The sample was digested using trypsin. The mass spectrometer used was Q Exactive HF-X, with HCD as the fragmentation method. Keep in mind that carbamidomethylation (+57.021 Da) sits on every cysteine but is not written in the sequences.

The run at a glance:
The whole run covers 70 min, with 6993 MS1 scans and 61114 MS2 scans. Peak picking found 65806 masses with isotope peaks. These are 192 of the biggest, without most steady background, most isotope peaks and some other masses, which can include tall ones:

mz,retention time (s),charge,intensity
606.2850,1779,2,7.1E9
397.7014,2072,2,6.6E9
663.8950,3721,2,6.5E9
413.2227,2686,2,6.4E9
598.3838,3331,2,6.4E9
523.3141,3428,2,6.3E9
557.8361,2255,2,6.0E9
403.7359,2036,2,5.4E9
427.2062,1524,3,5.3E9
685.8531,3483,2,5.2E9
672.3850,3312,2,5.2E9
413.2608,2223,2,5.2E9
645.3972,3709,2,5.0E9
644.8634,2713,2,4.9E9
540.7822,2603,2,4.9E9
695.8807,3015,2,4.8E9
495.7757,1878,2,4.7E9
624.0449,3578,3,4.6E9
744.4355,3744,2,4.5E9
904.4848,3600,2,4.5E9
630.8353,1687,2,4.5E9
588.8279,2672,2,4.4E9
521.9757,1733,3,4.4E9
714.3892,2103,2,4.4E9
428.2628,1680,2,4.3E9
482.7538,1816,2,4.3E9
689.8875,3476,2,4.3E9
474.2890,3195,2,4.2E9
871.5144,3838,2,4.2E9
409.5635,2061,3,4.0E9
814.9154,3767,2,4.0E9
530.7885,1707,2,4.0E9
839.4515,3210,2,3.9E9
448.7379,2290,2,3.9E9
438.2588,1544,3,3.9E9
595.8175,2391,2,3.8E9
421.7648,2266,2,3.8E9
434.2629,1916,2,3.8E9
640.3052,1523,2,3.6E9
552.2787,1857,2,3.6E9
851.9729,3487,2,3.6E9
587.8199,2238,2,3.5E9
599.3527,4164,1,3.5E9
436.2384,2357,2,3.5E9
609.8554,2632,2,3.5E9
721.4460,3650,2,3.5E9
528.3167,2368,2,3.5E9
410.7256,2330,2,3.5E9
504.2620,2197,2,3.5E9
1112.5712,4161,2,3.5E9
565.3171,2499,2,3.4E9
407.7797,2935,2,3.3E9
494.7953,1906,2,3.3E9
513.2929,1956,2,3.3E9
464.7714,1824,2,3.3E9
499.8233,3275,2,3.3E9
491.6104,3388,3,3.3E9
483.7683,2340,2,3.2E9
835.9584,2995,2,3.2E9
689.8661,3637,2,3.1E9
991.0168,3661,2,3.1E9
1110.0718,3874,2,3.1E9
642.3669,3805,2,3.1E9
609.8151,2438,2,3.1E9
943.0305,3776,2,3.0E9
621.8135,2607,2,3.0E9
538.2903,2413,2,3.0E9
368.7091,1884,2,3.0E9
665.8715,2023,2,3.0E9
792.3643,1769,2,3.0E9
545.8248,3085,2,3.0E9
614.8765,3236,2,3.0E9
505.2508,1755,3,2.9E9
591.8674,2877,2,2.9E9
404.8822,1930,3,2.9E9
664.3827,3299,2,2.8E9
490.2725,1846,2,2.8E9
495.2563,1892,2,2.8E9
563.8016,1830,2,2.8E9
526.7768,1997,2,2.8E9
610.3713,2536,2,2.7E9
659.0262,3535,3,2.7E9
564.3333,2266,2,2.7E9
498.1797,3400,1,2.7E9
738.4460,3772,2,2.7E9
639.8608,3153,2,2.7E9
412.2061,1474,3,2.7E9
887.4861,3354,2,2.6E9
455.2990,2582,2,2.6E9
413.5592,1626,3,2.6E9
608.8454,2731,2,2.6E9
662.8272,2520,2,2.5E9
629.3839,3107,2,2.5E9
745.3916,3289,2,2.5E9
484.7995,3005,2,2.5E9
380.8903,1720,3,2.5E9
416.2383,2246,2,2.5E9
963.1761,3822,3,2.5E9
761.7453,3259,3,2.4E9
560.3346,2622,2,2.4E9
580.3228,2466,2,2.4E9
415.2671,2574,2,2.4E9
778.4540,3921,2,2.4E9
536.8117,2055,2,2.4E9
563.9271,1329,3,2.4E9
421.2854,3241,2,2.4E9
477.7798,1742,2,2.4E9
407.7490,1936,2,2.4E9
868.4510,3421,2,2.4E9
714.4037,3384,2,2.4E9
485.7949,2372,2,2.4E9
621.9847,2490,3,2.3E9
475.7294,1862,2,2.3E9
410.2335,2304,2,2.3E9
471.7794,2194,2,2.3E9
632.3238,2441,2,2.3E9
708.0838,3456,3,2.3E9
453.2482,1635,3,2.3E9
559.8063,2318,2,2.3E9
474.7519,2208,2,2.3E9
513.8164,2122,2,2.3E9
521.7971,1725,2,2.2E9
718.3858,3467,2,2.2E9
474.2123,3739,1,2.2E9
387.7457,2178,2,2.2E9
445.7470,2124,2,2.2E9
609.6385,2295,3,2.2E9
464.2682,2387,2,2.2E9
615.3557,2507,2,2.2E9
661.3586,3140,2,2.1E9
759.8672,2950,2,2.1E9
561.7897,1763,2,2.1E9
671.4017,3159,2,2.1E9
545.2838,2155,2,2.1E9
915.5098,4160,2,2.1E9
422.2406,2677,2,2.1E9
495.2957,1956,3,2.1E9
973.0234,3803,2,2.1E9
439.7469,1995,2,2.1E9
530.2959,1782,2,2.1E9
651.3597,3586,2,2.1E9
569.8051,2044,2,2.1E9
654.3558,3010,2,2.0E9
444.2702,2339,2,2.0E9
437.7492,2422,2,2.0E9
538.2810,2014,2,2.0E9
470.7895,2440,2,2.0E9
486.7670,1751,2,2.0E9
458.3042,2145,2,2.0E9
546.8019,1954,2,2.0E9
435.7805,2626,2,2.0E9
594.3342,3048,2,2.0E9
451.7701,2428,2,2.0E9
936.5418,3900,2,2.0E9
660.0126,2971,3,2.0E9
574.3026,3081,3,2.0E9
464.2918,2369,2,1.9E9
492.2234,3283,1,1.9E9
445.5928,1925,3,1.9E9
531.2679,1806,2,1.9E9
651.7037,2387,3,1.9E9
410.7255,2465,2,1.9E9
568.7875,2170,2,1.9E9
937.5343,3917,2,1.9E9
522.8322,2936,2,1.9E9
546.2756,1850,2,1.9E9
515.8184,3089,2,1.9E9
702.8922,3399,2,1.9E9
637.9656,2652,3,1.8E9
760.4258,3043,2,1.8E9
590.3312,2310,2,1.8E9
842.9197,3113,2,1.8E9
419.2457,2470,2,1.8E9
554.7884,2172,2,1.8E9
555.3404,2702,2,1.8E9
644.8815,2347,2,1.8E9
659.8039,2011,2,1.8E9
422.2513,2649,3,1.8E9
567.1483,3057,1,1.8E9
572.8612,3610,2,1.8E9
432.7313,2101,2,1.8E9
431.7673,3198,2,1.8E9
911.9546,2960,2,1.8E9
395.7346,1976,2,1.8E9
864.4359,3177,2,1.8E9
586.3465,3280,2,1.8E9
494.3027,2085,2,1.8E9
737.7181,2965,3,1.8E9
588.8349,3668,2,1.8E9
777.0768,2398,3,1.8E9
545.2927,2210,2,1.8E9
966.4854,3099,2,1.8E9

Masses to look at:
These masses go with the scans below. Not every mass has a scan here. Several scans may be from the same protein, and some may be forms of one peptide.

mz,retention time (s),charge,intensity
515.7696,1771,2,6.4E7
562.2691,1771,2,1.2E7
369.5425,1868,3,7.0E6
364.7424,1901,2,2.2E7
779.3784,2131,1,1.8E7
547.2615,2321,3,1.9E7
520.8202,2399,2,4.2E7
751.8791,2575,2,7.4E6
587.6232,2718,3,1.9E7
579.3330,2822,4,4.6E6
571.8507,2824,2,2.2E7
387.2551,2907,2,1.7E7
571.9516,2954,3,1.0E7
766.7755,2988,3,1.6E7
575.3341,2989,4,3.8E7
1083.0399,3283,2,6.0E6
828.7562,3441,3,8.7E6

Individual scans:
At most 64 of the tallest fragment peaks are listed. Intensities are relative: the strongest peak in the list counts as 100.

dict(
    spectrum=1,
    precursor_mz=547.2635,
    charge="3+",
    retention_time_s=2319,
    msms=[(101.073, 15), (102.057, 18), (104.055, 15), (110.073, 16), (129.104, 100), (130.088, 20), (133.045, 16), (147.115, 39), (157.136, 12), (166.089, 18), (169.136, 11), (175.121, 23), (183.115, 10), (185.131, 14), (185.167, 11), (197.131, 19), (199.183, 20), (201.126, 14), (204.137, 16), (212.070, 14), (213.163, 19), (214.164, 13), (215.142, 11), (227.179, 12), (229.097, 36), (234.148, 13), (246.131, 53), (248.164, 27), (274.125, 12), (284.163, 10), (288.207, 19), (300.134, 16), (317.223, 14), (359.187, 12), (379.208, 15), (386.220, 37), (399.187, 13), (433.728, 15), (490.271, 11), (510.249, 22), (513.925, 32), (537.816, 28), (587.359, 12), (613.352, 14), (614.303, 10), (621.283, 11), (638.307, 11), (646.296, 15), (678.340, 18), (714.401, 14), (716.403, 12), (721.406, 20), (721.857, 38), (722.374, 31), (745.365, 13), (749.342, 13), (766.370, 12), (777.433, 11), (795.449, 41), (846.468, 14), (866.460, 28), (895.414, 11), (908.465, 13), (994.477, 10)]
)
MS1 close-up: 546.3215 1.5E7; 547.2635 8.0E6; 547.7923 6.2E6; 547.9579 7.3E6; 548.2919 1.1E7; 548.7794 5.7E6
Peak labels:
147.115  y1 +K
248.164  y2 +T
379.208  y3 +M
510.249  y4 +M
638.307  y5 +Q
766.370  y6 +Q
895.414  y7 +E
994.477  y8 +V
274.125  b2 +CL
646.296  b5 +DKE
745.365  b6 +V
129.104  y1-H2O
130.088  y1-NH3
621.283  y5-NH3
749.342  y6-NH3
133.045  a1
246.131  a2
101.073  imm. Q
102.057  imm. E
104.055  imm. M
Possible peptides:
1. CLDKEVEQQMMTK - 0.99

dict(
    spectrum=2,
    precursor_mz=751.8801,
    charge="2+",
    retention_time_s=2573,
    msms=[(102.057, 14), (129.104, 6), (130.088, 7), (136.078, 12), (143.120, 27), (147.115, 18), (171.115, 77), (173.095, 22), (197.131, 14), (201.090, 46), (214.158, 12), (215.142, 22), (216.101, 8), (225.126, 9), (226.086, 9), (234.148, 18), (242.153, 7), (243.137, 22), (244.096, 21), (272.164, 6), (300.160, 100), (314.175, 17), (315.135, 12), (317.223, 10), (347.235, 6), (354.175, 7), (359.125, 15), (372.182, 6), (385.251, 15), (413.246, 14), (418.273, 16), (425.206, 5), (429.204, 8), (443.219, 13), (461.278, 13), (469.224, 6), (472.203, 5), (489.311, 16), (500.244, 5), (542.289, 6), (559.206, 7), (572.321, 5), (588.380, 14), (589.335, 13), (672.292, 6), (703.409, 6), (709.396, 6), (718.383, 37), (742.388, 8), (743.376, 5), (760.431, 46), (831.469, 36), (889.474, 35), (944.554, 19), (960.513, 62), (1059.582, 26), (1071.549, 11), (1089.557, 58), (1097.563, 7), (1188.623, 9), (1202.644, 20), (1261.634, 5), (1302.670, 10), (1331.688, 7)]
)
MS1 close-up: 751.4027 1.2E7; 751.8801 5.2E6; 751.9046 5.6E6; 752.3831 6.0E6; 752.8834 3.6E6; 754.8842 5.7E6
Peak labels:
147.115  y1 +K
234.148  y2 +S
347.235  y3 +L
461.278  y4 +N
589.335  y5 +Q
718.383  y6 +E
831.469  y7 +L
944.554  y8 +L
1059.582  y9 +D
1188.623  y10 +E
1302.670  y11 +N
201.090  b2 +AE
315.135  b3 +N
559.206  b5 +ED
672.292  b6 +L
129.104  y1-H2O
130.088  y1-NH3
173.095  a2
359.125  int NED
102.057  imm. E
Possible peptides:
1. AENEDLLEQNLSK - 0.99
Further peaks fit a co-eluting peptide: VAEIEAEGDVATGIK, charge 2, m/z 751.40; its peaks: b2 171.115, b3 300.160, y3 317.223, b4 413.246, y4 418.273, y5 489.311, b5 542.289, y6 588.380, y7 703.409, y8 760.431, y9 889.474, y10 960.513, y11 1089.557, y12 1202.644, y13 1331.688

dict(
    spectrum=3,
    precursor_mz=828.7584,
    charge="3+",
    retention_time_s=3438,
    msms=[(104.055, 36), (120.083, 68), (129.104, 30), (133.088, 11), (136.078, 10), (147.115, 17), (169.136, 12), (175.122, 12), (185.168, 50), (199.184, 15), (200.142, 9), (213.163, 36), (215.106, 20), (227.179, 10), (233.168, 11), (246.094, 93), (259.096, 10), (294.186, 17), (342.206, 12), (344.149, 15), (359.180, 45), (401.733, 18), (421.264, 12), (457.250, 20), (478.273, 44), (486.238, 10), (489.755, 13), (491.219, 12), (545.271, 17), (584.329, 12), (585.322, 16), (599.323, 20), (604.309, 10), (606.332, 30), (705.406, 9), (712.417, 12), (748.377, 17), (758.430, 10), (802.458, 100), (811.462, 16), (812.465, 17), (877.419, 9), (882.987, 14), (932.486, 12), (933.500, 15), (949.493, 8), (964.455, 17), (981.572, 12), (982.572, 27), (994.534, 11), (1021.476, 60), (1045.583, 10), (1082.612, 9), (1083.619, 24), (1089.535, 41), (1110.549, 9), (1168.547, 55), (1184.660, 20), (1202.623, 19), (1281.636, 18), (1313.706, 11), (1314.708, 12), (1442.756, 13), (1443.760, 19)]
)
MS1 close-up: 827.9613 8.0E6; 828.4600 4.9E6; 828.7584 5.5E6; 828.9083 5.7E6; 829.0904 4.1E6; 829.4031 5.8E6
Peak labels:
147.115  y1 +K
294.186  y2 +F
457.250  y3 +Y
748.377  y5 +YQ
877.419  y6 +E
964.455  y7 +S
1021.476  y8 +G
1168.547  y9 +F
1281.636  y10 +L
215.106  b2 +VD
344.149  b3 +E
491.219  b4 +F
604.309  b5 +I
1089.535  b9
545.271  b9 2+
1202.623  b10 +I
129.104  y1-H2O
486.238  int KNDQ
120.083  imm. F
136.078  imm. Y
Possible peptides:
1. VDEFIKNDQILFGSEYQYFK isolated at M+1 - 0.99

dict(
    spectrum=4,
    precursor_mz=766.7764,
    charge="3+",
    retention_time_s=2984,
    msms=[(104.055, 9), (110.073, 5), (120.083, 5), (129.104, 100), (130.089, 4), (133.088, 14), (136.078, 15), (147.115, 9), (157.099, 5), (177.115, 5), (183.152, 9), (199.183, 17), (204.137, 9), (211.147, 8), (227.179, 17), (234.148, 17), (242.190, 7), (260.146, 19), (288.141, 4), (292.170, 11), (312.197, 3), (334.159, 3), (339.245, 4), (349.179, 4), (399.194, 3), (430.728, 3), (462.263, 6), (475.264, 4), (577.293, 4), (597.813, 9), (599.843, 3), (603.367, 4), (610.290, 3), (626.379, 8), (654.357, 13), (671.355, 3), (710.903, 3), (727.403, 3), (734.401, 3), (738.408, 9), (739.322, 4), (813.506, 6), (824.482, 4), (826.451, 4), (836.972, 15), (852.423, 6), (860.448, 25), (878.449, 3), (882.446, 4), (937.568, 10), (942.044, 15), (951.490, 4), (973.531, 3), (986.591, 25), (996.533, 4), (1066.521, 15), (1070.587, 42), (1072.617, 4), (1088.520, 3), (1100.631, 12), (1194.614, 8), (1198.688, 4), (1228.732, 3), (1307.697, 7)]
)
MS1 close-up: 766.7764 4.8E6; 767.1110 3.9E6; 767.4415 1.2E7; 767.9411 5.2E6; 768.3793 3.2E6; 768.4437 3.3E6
Peak labels:
147.115  y1 +K
234.148  y2 +S
349.179  y3 +D
462.263  y4 +I
577.293  y5 +D
860.448  y8 +PSV
430.728  y8 2+
973.531  y9 +L
1070.587  y10 +P
1198.688  y11 +K
599.843  y11 2+
836.972  y15 2+
942.044  y17 2+ +PI
157.099  b2 +GV
288.141  b3 +M
626.379  b6 +KPI
824.482  b8 +PT
937.568  b9 +L
1100.631  b10 +Y
1228.732  b11 +K
130.089  y1-NH3
129.104  a2
260.146  a3
183.152  int PI-CO
211.147  int PI
292.170  int YK
312.197  int IPT
339.245  int KPI
399.194  int PSVD
475.264  int PTLY
104.055  imm. M
136.078  imm. Y
Possible peptides:
1. GVMKPIPTLYKPLPSVDIDSK - 0.99
Further peaks fit a co-eluting peptide: LILKDVLEENYGK, charge 2, m/z 767.44; its peaks: y2 204.137, b2 227.179, y5 610.290, y7 852.423, y8 951.490, y9 1066.521, y10 1194.614, y11 1307.697

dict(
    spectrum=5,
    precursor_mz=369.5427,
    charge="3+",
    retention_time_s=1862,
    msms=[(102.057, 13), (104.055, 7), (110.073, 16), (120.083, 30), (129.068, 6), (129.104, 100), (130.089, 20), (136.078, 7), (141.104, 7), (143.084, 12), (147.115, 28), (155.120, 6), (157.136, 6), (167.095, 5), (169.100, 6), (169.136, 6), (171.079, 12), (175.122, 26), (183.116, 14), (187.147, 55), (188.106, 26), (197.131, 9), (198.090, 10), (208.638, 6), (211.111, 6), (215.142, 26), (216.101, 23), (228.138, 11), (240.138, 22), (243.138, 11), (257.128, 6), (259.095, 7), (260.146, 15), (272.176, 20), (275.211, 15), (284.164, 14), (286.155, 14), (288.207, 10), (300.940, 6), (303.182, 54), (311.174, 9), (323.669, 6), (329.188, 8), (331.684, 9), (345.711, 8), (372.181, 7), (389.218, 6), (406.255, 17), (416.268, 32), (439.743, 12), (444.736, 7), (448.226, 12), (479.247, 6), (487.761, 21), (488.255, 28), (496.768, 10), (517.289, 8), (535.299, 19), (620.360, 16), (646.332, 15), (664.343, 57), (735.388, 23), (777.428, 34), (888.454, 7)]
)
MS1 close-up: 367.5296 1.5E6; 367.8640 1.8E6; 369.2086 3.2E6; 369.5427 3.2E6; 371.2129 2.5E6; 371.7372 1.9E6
Peak labels:
147.115  y1 +K
275.211  y2 +K
406.255  y3 +M
535.299  y4 +E
664.343  y5 +E
777.428  y6 +L
389.218  y6 2+
439.743  y7 2+ +T
496.768  y8 2+ +N
228.138  b2 +IN
329.188  b3 +T
129.104  y1-H2O
130.089  y1-NH3
517.289  y4-H2O
646.332  y5-H2O
323.669  y5-H2O 2+
487.761  y8-H2O 2+
488.255  y8-NH3 2+
211.111  b2-NH3
311.174  b3-H2O
372.181  int LEE
102.057  imm. E
104.055  imm. M
Possible peptides:
1. INTLEEMKK isolated at M+1 - 0.99

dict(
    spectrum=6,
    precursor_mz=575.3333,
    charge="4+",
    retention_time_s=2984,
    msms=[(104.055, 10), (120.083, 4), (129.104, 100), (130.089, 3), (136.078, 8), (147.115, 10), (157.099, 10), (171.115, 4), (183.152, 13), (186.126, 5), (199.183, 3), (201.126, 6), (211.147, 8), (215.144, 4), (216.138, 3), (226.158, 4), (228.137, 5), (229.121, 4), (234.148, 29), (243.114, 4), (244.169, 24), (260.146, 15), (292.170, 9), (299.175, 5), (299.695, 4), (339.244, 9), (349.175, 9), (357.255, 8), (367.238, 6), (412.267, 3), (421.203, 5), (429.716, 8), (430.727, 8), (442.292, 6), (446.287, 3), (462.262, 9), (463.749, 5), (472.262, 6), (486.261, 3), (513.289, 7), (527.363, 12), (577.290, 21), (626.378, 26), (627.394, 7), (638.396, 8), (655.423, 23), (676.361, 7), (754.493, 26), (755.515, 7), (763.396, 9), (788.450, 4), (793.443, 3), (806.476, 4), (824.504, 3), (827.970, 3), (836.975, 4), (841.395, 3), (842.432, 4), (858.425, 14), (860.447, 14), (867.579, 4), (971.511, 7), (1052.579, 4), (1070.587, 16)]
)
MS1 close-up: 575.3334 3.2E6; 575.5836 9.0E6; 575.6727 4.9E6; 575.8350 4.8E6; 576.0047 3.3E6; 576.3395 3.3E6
The same neutral mass as scan 4, in a different charge state and at about the same time. Recurring here: scan 4's y2, y3, y4, y5, y8, y8 2+, y10 and y15 2+.
Peak labels:
147.115  y1 +K
234.148  y2 +S
349.175  y3 +D
462.262  y4 +I
577.290  y5 +D
676.361  y6 +V
763.396  y7 +S
860.447  y8 +P
430.727  y8 2+
1070.587  y10 +PL
788.450  y14 2+
836.975  y15 2+ +P
157.099  b2 +GV
513.289  b5 +MKP
626.378  b6 +I
130.089  y1-NH3
216.138  y2-H2O
842.432  y8-H2O
1052.579  y10-H2O
827.970  y15-H2O 2+
806.476  b8-H2O
129.104  a2
260.146  a3
183.152  int PI-CO
201.126  int DI-CO
211.147  int PI
215.144  int TL
226.158  int KP
229.121  int DI
292.170  int YK
339.244  int KPI
104.055  imm. M
136.078  imm. Y
Possible peptides:
1. GVMKPIPTLYKPLPSVDIDSK - 0.99
Further peaks fit a co-eluting peptide: MKELNQNIVQGILPK, charge 3, m/z 575.67; its peaks: y2 244.169, y3 357.255, y5 527.363, y6 655.423, y7 754.493, b7 858.425, y8 867.579, b8 971.511

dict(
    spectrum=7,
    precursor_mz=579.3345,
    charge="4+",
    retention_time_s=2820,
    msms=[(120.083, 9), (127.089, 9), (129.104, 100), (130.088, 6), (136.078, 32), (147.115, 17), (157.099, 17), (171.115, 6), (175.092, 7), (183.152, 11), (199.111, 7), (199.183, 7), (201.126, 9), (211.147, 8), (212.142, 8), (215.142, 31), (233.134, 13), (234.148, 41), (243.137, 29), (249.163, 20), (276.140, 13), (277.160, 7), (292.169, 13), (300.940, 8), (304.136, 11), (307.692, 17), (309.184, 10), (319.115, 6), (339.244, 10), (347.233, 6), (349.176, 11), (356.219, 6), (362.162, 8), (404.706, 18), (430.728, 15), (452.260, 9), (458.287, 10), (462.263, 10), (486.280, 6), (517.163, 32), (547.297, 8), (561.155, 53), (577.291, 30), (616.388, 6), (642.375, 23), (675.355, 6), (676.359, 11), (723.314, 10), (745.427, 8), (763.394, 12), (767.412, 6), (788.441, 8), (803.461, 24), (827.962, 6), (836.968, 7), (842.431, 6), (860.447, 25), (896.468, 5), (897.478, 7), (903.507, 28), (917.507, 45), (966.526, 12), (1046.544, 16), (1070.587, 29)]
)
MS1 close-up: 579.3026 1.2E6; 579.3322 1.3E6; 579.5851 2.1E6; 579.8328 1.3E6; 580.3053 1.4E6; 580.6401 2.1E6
Compared with scan 4, this peptide measures about 16.00 Da heavier. Shared peaks include scan 4's y2, y3, y4, y5, y8, y8 2+, y10 and y15 2+. Moved by the same mass: scan 4's b3 to 304.136, b6 to 642.375.
Peak labels:
147.115  y1 +K
234.148  y2 +S
349.176  y3 +D
175.092  y3 2+
462.263  y4 +I
577.291  y5 +D
676.359  y6 +V
763.394  y7 +S
860.447  y8 +P
430.728  y8 2+
1070.587  y10 +PL
788.441  y14 2+
836.968  y15 2+ +P
157.099  b2 +GV
304.136  b3 +M[+15.9949]
642.375  b6 +KPI
130.088  y1-NH3
842.431  y8-H2O
827.962  y15-H2O 2+
129.104  a2
276.140  a3
171.115  int PT-CO
183.152  int PI-CO
199.111  int PT
211.147  int PI
215.142  int TL
249.163  int LY-CO
277.160  int LY
292.169  int YK
339.244  int KPI
486.280  int M[+15.9949]KPI
136.078  imm. Y
Possible peptides:
1. GVM[+15.9949]KPIPTLYKPLPSVDIDSK - 0.99

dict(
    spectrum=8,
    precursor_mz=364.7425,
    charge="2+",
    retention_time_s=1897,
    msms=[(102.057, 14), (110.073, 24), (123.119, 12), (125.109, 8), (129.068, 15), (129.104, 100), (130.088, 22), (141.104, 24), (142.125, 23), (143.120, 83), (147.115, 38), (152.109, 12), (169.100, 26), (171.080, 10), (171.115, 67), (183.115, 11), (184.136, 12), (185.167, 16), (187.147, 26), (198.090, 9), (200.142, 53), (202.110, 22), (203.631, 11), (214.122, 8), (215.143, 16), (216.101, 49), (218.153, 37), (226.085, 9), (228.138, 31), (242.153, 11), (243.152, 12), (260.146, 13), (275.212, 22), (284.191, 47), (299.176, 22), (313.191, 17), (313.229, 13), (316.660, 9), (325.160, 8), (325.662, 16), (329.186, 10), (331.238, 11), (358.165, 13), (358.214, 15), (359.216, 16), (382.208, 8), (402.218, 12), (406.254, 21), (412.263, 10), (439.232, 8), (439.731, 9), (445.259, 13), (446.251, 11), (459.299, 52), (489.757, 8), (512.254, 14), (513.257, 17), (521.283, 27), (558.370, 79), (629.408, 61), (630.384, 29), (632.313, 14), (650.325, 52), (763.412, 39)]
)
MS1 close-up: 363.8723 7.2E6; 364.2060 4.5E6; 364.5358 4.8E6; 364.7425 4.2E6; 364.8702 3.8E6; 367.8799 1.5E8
Peak labels:
147.115  y1 +K
218.153  y2 +A
331.238  y3 +I
459.299  y5 +GA
558.370  y6 +V
629.408  y7 +A
171.115  b2 +VA
129.104  y1-H2O
130.088  y1-NH3
200.142  y2-H2O
313.229  y3-H2O
143.120  a2
228.138  int AVG
242.153  int GAI
299.176  int AVGA
313.191  int GAIA
Possible peptides:
1. VAVGAIAK - 0.99

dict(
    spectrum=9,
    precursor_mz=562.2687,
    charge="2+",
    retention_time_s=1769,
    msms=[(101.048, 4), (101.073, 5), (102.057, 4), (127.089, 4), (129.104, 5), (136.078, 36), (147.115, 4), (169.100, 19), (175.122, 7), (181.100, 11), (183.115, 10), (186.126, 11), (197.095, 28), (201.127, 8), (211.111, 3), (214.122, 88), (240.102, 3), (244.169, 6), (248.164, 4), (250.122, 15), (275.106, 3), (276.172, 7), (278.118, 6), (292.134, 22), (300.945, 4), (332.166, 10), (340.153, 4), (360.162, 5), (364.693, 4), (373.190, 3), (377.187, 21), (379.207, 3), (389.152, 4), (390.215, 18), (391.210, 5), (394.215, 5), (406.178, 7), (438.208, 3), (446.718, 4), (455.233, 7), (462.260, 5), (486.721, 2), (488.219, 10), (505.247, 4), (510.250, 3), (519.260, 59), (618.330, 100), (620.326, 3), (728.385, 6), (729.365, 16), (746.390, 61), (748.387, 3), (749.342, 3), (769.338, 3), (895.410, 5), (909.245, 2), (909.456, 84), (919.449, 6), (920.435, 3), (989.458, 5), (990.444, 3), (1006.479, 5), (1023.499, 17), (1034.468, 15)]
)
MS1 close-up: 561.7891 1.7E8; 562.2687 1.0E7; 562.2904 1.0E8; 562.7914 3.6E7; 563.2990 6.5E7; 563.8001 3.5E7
Relative to scan 1, the neutral mass is about 516.25 Da lighter. Shared peaks include scan 1's y1, y2, y3, y4 and y7.
Peak labels:
147.115  y1 +K
248.164  y2 +T
379.207  y3 +M
510.250  y4 +M
895.410  y7 +EQQ
129.104  y1-H2O
749.342  y6-NH3
211.111  b2-H2O
340.153  b3-H2O
102.057  a1
201.127  a2
101.073  imm. Q
Possible peptides:
1. EVEQQMMTK - 0.90
Further peaks fit a co-eluting peptide: VNYQVENTR, charge 2, m/z 561.79; its peaks: y1 175.122, b2 214.122, y2 276.172, b3 377.187, y3 390.215, b4 505.247, y4 519.260, y5 618.330, y6 746.390, y7 909.456, y8 1023.499

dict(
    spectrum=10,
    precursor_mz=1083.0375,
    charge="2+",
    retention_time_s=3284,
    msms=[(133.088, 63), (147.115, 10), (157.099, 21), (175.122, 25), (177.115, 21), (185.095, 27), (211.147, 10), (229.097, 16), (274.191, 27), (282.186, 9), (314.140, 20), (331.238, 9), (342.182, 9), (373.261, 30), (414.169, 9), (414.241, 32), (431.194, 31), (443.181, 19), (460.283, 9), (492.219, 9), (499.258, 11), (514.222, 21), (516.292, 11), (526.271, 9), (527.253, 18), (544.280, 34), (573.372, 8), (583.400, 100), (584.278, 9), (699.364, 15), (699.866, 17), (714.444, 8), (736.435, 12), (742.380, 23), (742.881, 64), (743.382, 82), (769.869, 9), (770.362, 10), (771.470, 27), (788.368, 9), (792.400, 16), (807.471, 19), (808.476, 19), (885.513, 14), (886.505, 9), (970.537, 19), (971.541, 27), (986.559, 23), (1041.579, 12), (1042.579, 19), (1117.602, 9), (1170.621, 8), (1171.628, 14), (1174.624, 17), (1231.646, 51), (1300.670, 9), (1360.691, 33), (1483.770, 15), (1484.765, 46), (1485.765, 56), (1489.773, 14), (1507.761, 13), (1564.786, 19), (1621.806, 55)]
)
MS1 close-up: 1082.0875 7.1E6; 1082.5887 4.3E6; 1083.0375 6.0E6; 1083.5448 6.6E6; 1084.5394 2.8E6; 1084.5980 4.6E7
Peak labels:
175.122  y1 +R
274.191  y2 +V
373.261  y3 +V
583.400  y5 +PI
714.444  y6 +M
771.470  y7 +G
885.513  y8 +N
986.559  y9 +T
1117.602  y10 +M
1174.624  y11 +G
1231.646  y12 +G
1360.691  y13 +E
1507.761  y14 +F
1564.786  y15 +G
1621.806  y16 +G
431.194  b4
544.280  b5 +L
185.095  b2-H2O
414.169  b4-NH3
526.271  b5-H2O
527.253  b5-NH3
584.278  b6-NH3
788.368  b8-NH3
342.182  int NNL
Possible peptides:
1. TTNNLGGFEGGMTNGMPIVVR - 0.90

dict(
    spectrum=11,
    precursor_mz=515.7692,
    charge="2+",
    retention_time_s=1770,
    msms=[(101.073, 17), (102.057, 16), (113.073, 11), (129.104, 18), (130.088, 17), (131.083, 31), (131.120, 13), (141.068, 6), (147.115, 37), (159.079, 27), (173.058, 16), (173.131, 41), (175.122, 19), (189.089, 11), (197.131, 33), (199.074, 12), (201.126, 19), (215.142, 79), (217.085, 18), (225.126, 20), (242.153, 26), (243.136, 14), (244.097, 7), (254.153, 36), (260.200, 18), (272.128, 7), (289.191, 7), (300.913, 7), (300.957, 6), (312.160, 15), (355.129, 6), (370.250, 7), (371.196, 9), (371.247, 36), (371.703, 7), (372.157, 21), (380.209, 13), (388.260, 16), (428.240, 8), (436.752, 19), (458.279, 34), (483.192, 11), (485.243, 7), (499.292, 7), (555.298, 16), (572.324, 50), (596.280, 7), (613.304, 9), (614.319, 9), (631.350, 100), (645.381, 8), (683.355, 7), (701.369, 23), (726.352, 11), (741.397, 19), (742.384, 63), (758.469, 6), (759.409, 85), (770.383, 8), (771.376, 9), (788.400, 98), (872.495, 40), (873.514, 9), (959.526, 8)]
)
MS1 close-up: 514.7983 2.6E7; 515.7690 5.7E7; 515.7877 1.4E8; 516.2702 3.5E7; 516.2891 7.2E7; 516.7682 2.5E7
Peak labels:
175.122  y1 +R
371.247  y3 +PV
458.279  y4 +S
572.324  y5 +N
701.369  y6 +E
788.400  y7 +S
243.136  b2 +EL
555.298  y5-NH3
683.355  y6-H2O
771.376  y7-NH3
225.126  b2-H2O
312.160  b3-H2O
102.057  a1
215.142  a2
Possible peptides:
1. ELSENSPVR - 0.99

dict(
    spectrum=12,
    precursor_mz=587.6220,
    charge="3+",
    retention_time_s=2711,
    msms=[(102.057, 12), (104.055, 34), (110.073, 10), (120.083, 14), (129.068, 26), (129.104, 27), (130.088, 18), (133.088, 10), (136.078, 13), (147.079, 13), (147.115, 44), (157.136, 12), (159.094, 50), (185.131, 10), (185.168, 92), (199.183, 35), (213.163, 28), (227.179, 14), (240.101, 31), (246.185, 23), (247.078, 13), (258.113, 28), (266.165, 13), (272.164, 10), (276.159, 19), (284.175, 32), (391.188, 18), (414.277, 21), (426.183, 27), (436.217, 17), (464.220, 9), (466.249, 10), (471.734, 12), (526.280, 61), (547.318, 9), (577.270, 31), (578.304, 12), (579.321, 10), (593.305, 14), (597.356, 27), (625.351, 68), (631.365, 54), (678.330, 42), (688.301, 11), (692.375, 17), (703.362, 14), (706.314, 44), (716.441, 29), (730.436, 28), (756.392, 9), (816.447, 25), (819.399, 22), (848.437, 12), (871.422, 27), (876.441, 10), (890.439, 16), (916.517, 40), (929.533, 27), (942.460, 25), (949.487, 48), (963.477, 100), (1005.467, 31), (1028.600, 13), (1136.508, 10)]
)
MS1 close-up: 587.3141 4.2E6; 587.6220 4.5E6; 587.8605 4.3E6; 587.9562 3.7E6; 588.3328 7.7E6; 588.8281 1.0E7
Peak labels:
147.115  y1 +K
276.159  y2 +E
391.188  y3 +D
577.270  y4 +W
706.314  y5 +E
819.399  y6 +I
890.439  y7 +A
1005.467  y8 +D
1136.508  y9 +M
526.280  b5
625.351  b6 +V
756.392  b7 +M
871.422  b8 +D
436.217  b8 2+
942.460  b9 +A
471.734  b9 2+
129.104  y1-H2O
130.088  y1-NH3
688.301  y5-H2O
597.356  a6
102.057  imm. E
104.055  imm. M
159.094  imm. W
Possible peptides:
1. RPGSQVMDAIEWDEK - 0.99

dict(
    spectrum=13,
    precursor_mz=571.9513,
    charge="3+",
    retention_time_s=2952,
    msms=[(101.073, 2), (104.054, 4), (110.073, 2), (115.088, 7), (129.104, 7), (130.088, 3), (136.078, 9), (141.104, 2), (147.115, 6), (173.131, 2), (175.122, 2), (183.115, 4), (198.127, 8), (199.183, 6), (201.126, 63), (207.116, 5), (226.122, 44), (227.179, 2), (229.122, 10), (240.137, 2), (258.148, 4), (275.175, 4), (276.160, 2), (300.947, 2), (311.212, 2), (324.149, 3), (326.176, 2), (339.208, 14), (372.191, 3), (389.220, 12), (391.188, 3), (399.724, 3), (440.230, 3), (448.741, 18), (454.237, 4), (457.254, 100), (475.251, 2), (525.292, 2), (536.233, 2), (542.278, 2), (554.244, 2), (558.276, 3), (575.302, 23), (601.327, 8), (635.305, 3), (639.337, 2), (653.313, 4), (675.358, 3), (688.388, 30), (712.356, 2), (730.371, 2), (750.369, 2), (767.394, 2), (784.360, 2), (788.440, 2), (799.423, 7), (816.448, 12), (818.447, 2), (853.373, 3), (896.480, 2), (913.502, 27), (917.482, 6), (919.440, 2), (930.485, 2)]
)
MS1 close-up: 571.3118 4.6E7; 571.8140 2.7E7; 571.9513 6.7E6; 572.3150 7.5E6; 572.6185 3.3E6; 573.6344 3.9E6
Peak labels:
147.115  y1 +K
276.160  y2 +E
391.188  y3 +D
601.327  y5 +PI
730.371  y6 +E
930.485  y8 +SI
324.149  b2 +HW
554.244  b4 +ET
653.313  b5 +V
784.360  b6 +M
129.104  y1-H2O
130.088  y1-NH3
258.148  y2-H2O
712.356  y6-H2O
536.233  b4-H2O
635.305  b5-H2O
853.373  b7-H2O
104.054  imm. M
110.073  imm. H
Possible peptides:
1. HWETVMSIEPIDEK - 0.90
Further peaks fit a co-eluting peptide: DLPQIWNQK, charge 2, m/z 571.31; its peaks: b2 229.122, y2 275.175, b3 326.176, y3 389.220, b4 454.237, y4 575.302, y5 688.388, y6 816.448, y7 913.502

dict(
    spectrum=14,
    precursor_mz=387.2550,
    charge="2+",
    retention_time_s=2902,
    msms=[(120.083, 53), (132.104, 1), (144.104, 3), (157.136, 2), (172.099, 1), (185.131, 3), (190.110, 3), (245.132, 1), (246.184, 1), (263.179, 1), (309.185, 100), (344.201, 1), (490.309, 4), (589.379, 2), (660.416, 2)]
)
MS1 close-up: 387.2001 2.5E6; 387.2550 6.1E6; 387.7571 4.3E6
Peak labels:
246.184  y2 +VK
490.309  y4 +PF
589.379  y5 +V
660.416  y6 +A
185.131  b2 +IA
157.136  a2
344.201  int VPF
120.083  imm. F
Possible peptides:
1. IAVPFVK - 0.99

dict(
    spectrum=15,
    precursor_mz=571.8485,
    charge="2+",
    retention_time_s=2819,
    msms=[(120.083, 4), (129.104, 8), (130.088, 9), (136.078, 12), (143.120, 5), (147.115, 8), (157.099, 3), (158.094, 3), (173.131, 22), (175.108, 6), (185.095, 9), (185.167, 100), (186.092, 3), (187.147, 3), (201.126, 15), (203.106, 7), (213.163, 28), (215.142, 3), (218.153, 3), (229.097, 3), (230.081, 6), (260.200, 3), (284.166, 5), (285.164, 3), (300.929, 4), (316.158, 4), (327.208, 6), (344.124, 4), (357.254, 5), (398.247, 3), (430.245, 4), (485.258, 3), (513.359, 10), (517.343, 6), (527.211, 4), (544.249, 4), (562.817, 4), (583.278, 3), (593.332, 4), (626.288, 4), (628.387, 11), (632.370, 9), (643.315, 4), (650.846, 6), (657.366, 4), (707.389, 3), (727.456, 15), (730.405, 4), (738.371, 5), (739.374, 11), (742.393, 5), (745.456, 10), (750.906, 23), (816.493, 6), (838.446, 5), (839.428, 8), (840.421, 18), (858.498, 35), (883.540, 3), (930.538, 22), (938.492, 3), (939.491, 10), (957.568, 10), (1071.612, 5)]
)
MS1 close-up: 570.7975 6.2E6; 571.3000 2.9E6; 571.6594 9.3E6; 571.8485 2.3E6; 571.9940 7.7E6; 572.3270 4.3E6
Peak labels:
147.115  y1 +K
260.200  y2 +I
517.343  y5 +GSI
632.370  y6 +D
745.456  y7 +I
816.493  y8 +A
930.538  y9 +N
213.163  b2 +LV
327.208  b3 +N
398.247  b4 +A
129.104  y1-H2O
130.088  y1-NH3
185.167  a2
Possible peptides:
1. LVNAIDGSIIK - 0.99
Further peaks fit a co-eluting peptide: VISLDNNVMVDRPLK, charge 3, m/z 571.66; its peaks: y3 357.254, y4 513.359, y5 628.387, y6 727.456, y7 858.498, y8 957.568, y9 1071.612

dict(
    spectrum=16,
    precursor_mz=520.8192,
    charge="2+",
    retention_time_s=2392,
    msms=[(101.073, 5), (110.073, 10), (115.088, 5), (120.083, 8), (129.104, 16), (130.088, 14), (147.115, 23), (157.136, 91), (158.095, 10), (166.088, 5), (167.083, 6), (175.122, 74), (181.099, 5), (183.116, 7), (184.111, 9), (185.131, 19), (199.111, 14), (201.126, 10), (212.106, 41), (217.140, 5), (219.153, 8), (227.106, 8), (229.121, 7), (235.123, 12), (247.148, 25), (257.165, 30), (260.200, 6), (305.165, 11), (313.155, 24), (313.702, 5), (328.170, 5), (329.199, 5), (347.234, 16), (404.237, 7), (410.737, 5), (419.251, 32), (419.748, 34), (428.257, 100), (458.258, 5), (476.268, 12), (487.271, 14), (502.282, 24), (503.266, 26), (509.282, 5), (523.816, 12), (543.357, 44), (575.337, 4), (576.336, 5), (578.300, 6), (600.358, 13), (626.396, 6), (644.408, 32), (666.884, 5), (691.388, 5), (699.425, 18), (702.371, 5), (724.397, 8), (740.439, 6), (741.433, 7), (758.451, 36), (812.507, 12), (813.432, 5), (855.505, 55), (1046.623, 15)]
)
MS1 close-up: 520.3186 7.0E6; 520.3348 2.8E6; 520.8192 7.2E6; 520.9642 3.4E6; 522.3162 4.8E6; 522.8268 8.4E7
Peak labels: no ion series assigned
Possible peptides: none found

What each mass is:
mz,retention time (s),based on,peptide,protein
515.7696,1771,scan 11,ELSENSPVR,aroC
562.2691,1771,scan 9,EVEQQMMTK,aroC
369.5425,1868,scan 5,INTLEEMKK isolated at M+1,Regulatory protein YycH-like domain-containing protein (A0A5F0N311)
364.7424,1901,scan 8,VAVGAIAK,aroC
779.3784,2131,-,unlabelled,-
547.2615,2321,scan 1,CLDKEVEQQMMTK,aroC
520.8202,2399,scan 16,unlabelled,-
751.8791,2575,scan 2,AENEDLLEQNLSK,Regulatory protein YycH-like domain-containing protein (A0A5F0N311)
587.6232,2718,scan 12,RPGSQVMDAIEWDEK,aroC
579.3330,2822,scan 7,GVM[+15.9949]KPIPTLYKPLPSVDIDSK,aroC
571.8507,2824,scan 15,LVNAIDGSIIK,Regulatory protein YycH-like domain-containing protein (A0A5F0N311)
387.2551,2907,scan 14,IAVPFVK,Regulatory protein YycH-like domain-containing protein (A0A5F0N311)
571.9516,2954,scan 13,HWETVMSIEPIDEK,aroC
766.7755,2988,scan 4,GVMKPIPTLYKPLPSVDIDSK,aroC
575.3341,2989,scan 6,GVMKPIPTLYKPLPSVDIDSK,aroC
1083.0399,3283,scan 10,TTNNLGGFEGGMTNGMPIVVR,aroC
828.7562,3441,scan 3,VDEFIKNDQILFGSEYQYFK isolated at M+1,Regulatory protein YycH-like domain-containing protein (A0A5F0N311)

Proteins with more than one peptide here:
- Scans 1, 4, 6, 7, 8, 9, 10, 11, 12 and 13: 8 peptides of Chorismate synthase (aroC, A0A2R8A3T9). These scans cover residues 83-96, 140-147, 182-203, 267-281 and 287-328 of its 388 residues.
- Scans 2, 3, 5, 14 and 15: 5 peptides of Regulatory protein YycH-like domain-containing protein (CKN69_02785, A0A5F0N311). These scans cover residues 42-50, 64-83, 123-142 and 257-267 of its 288 residues.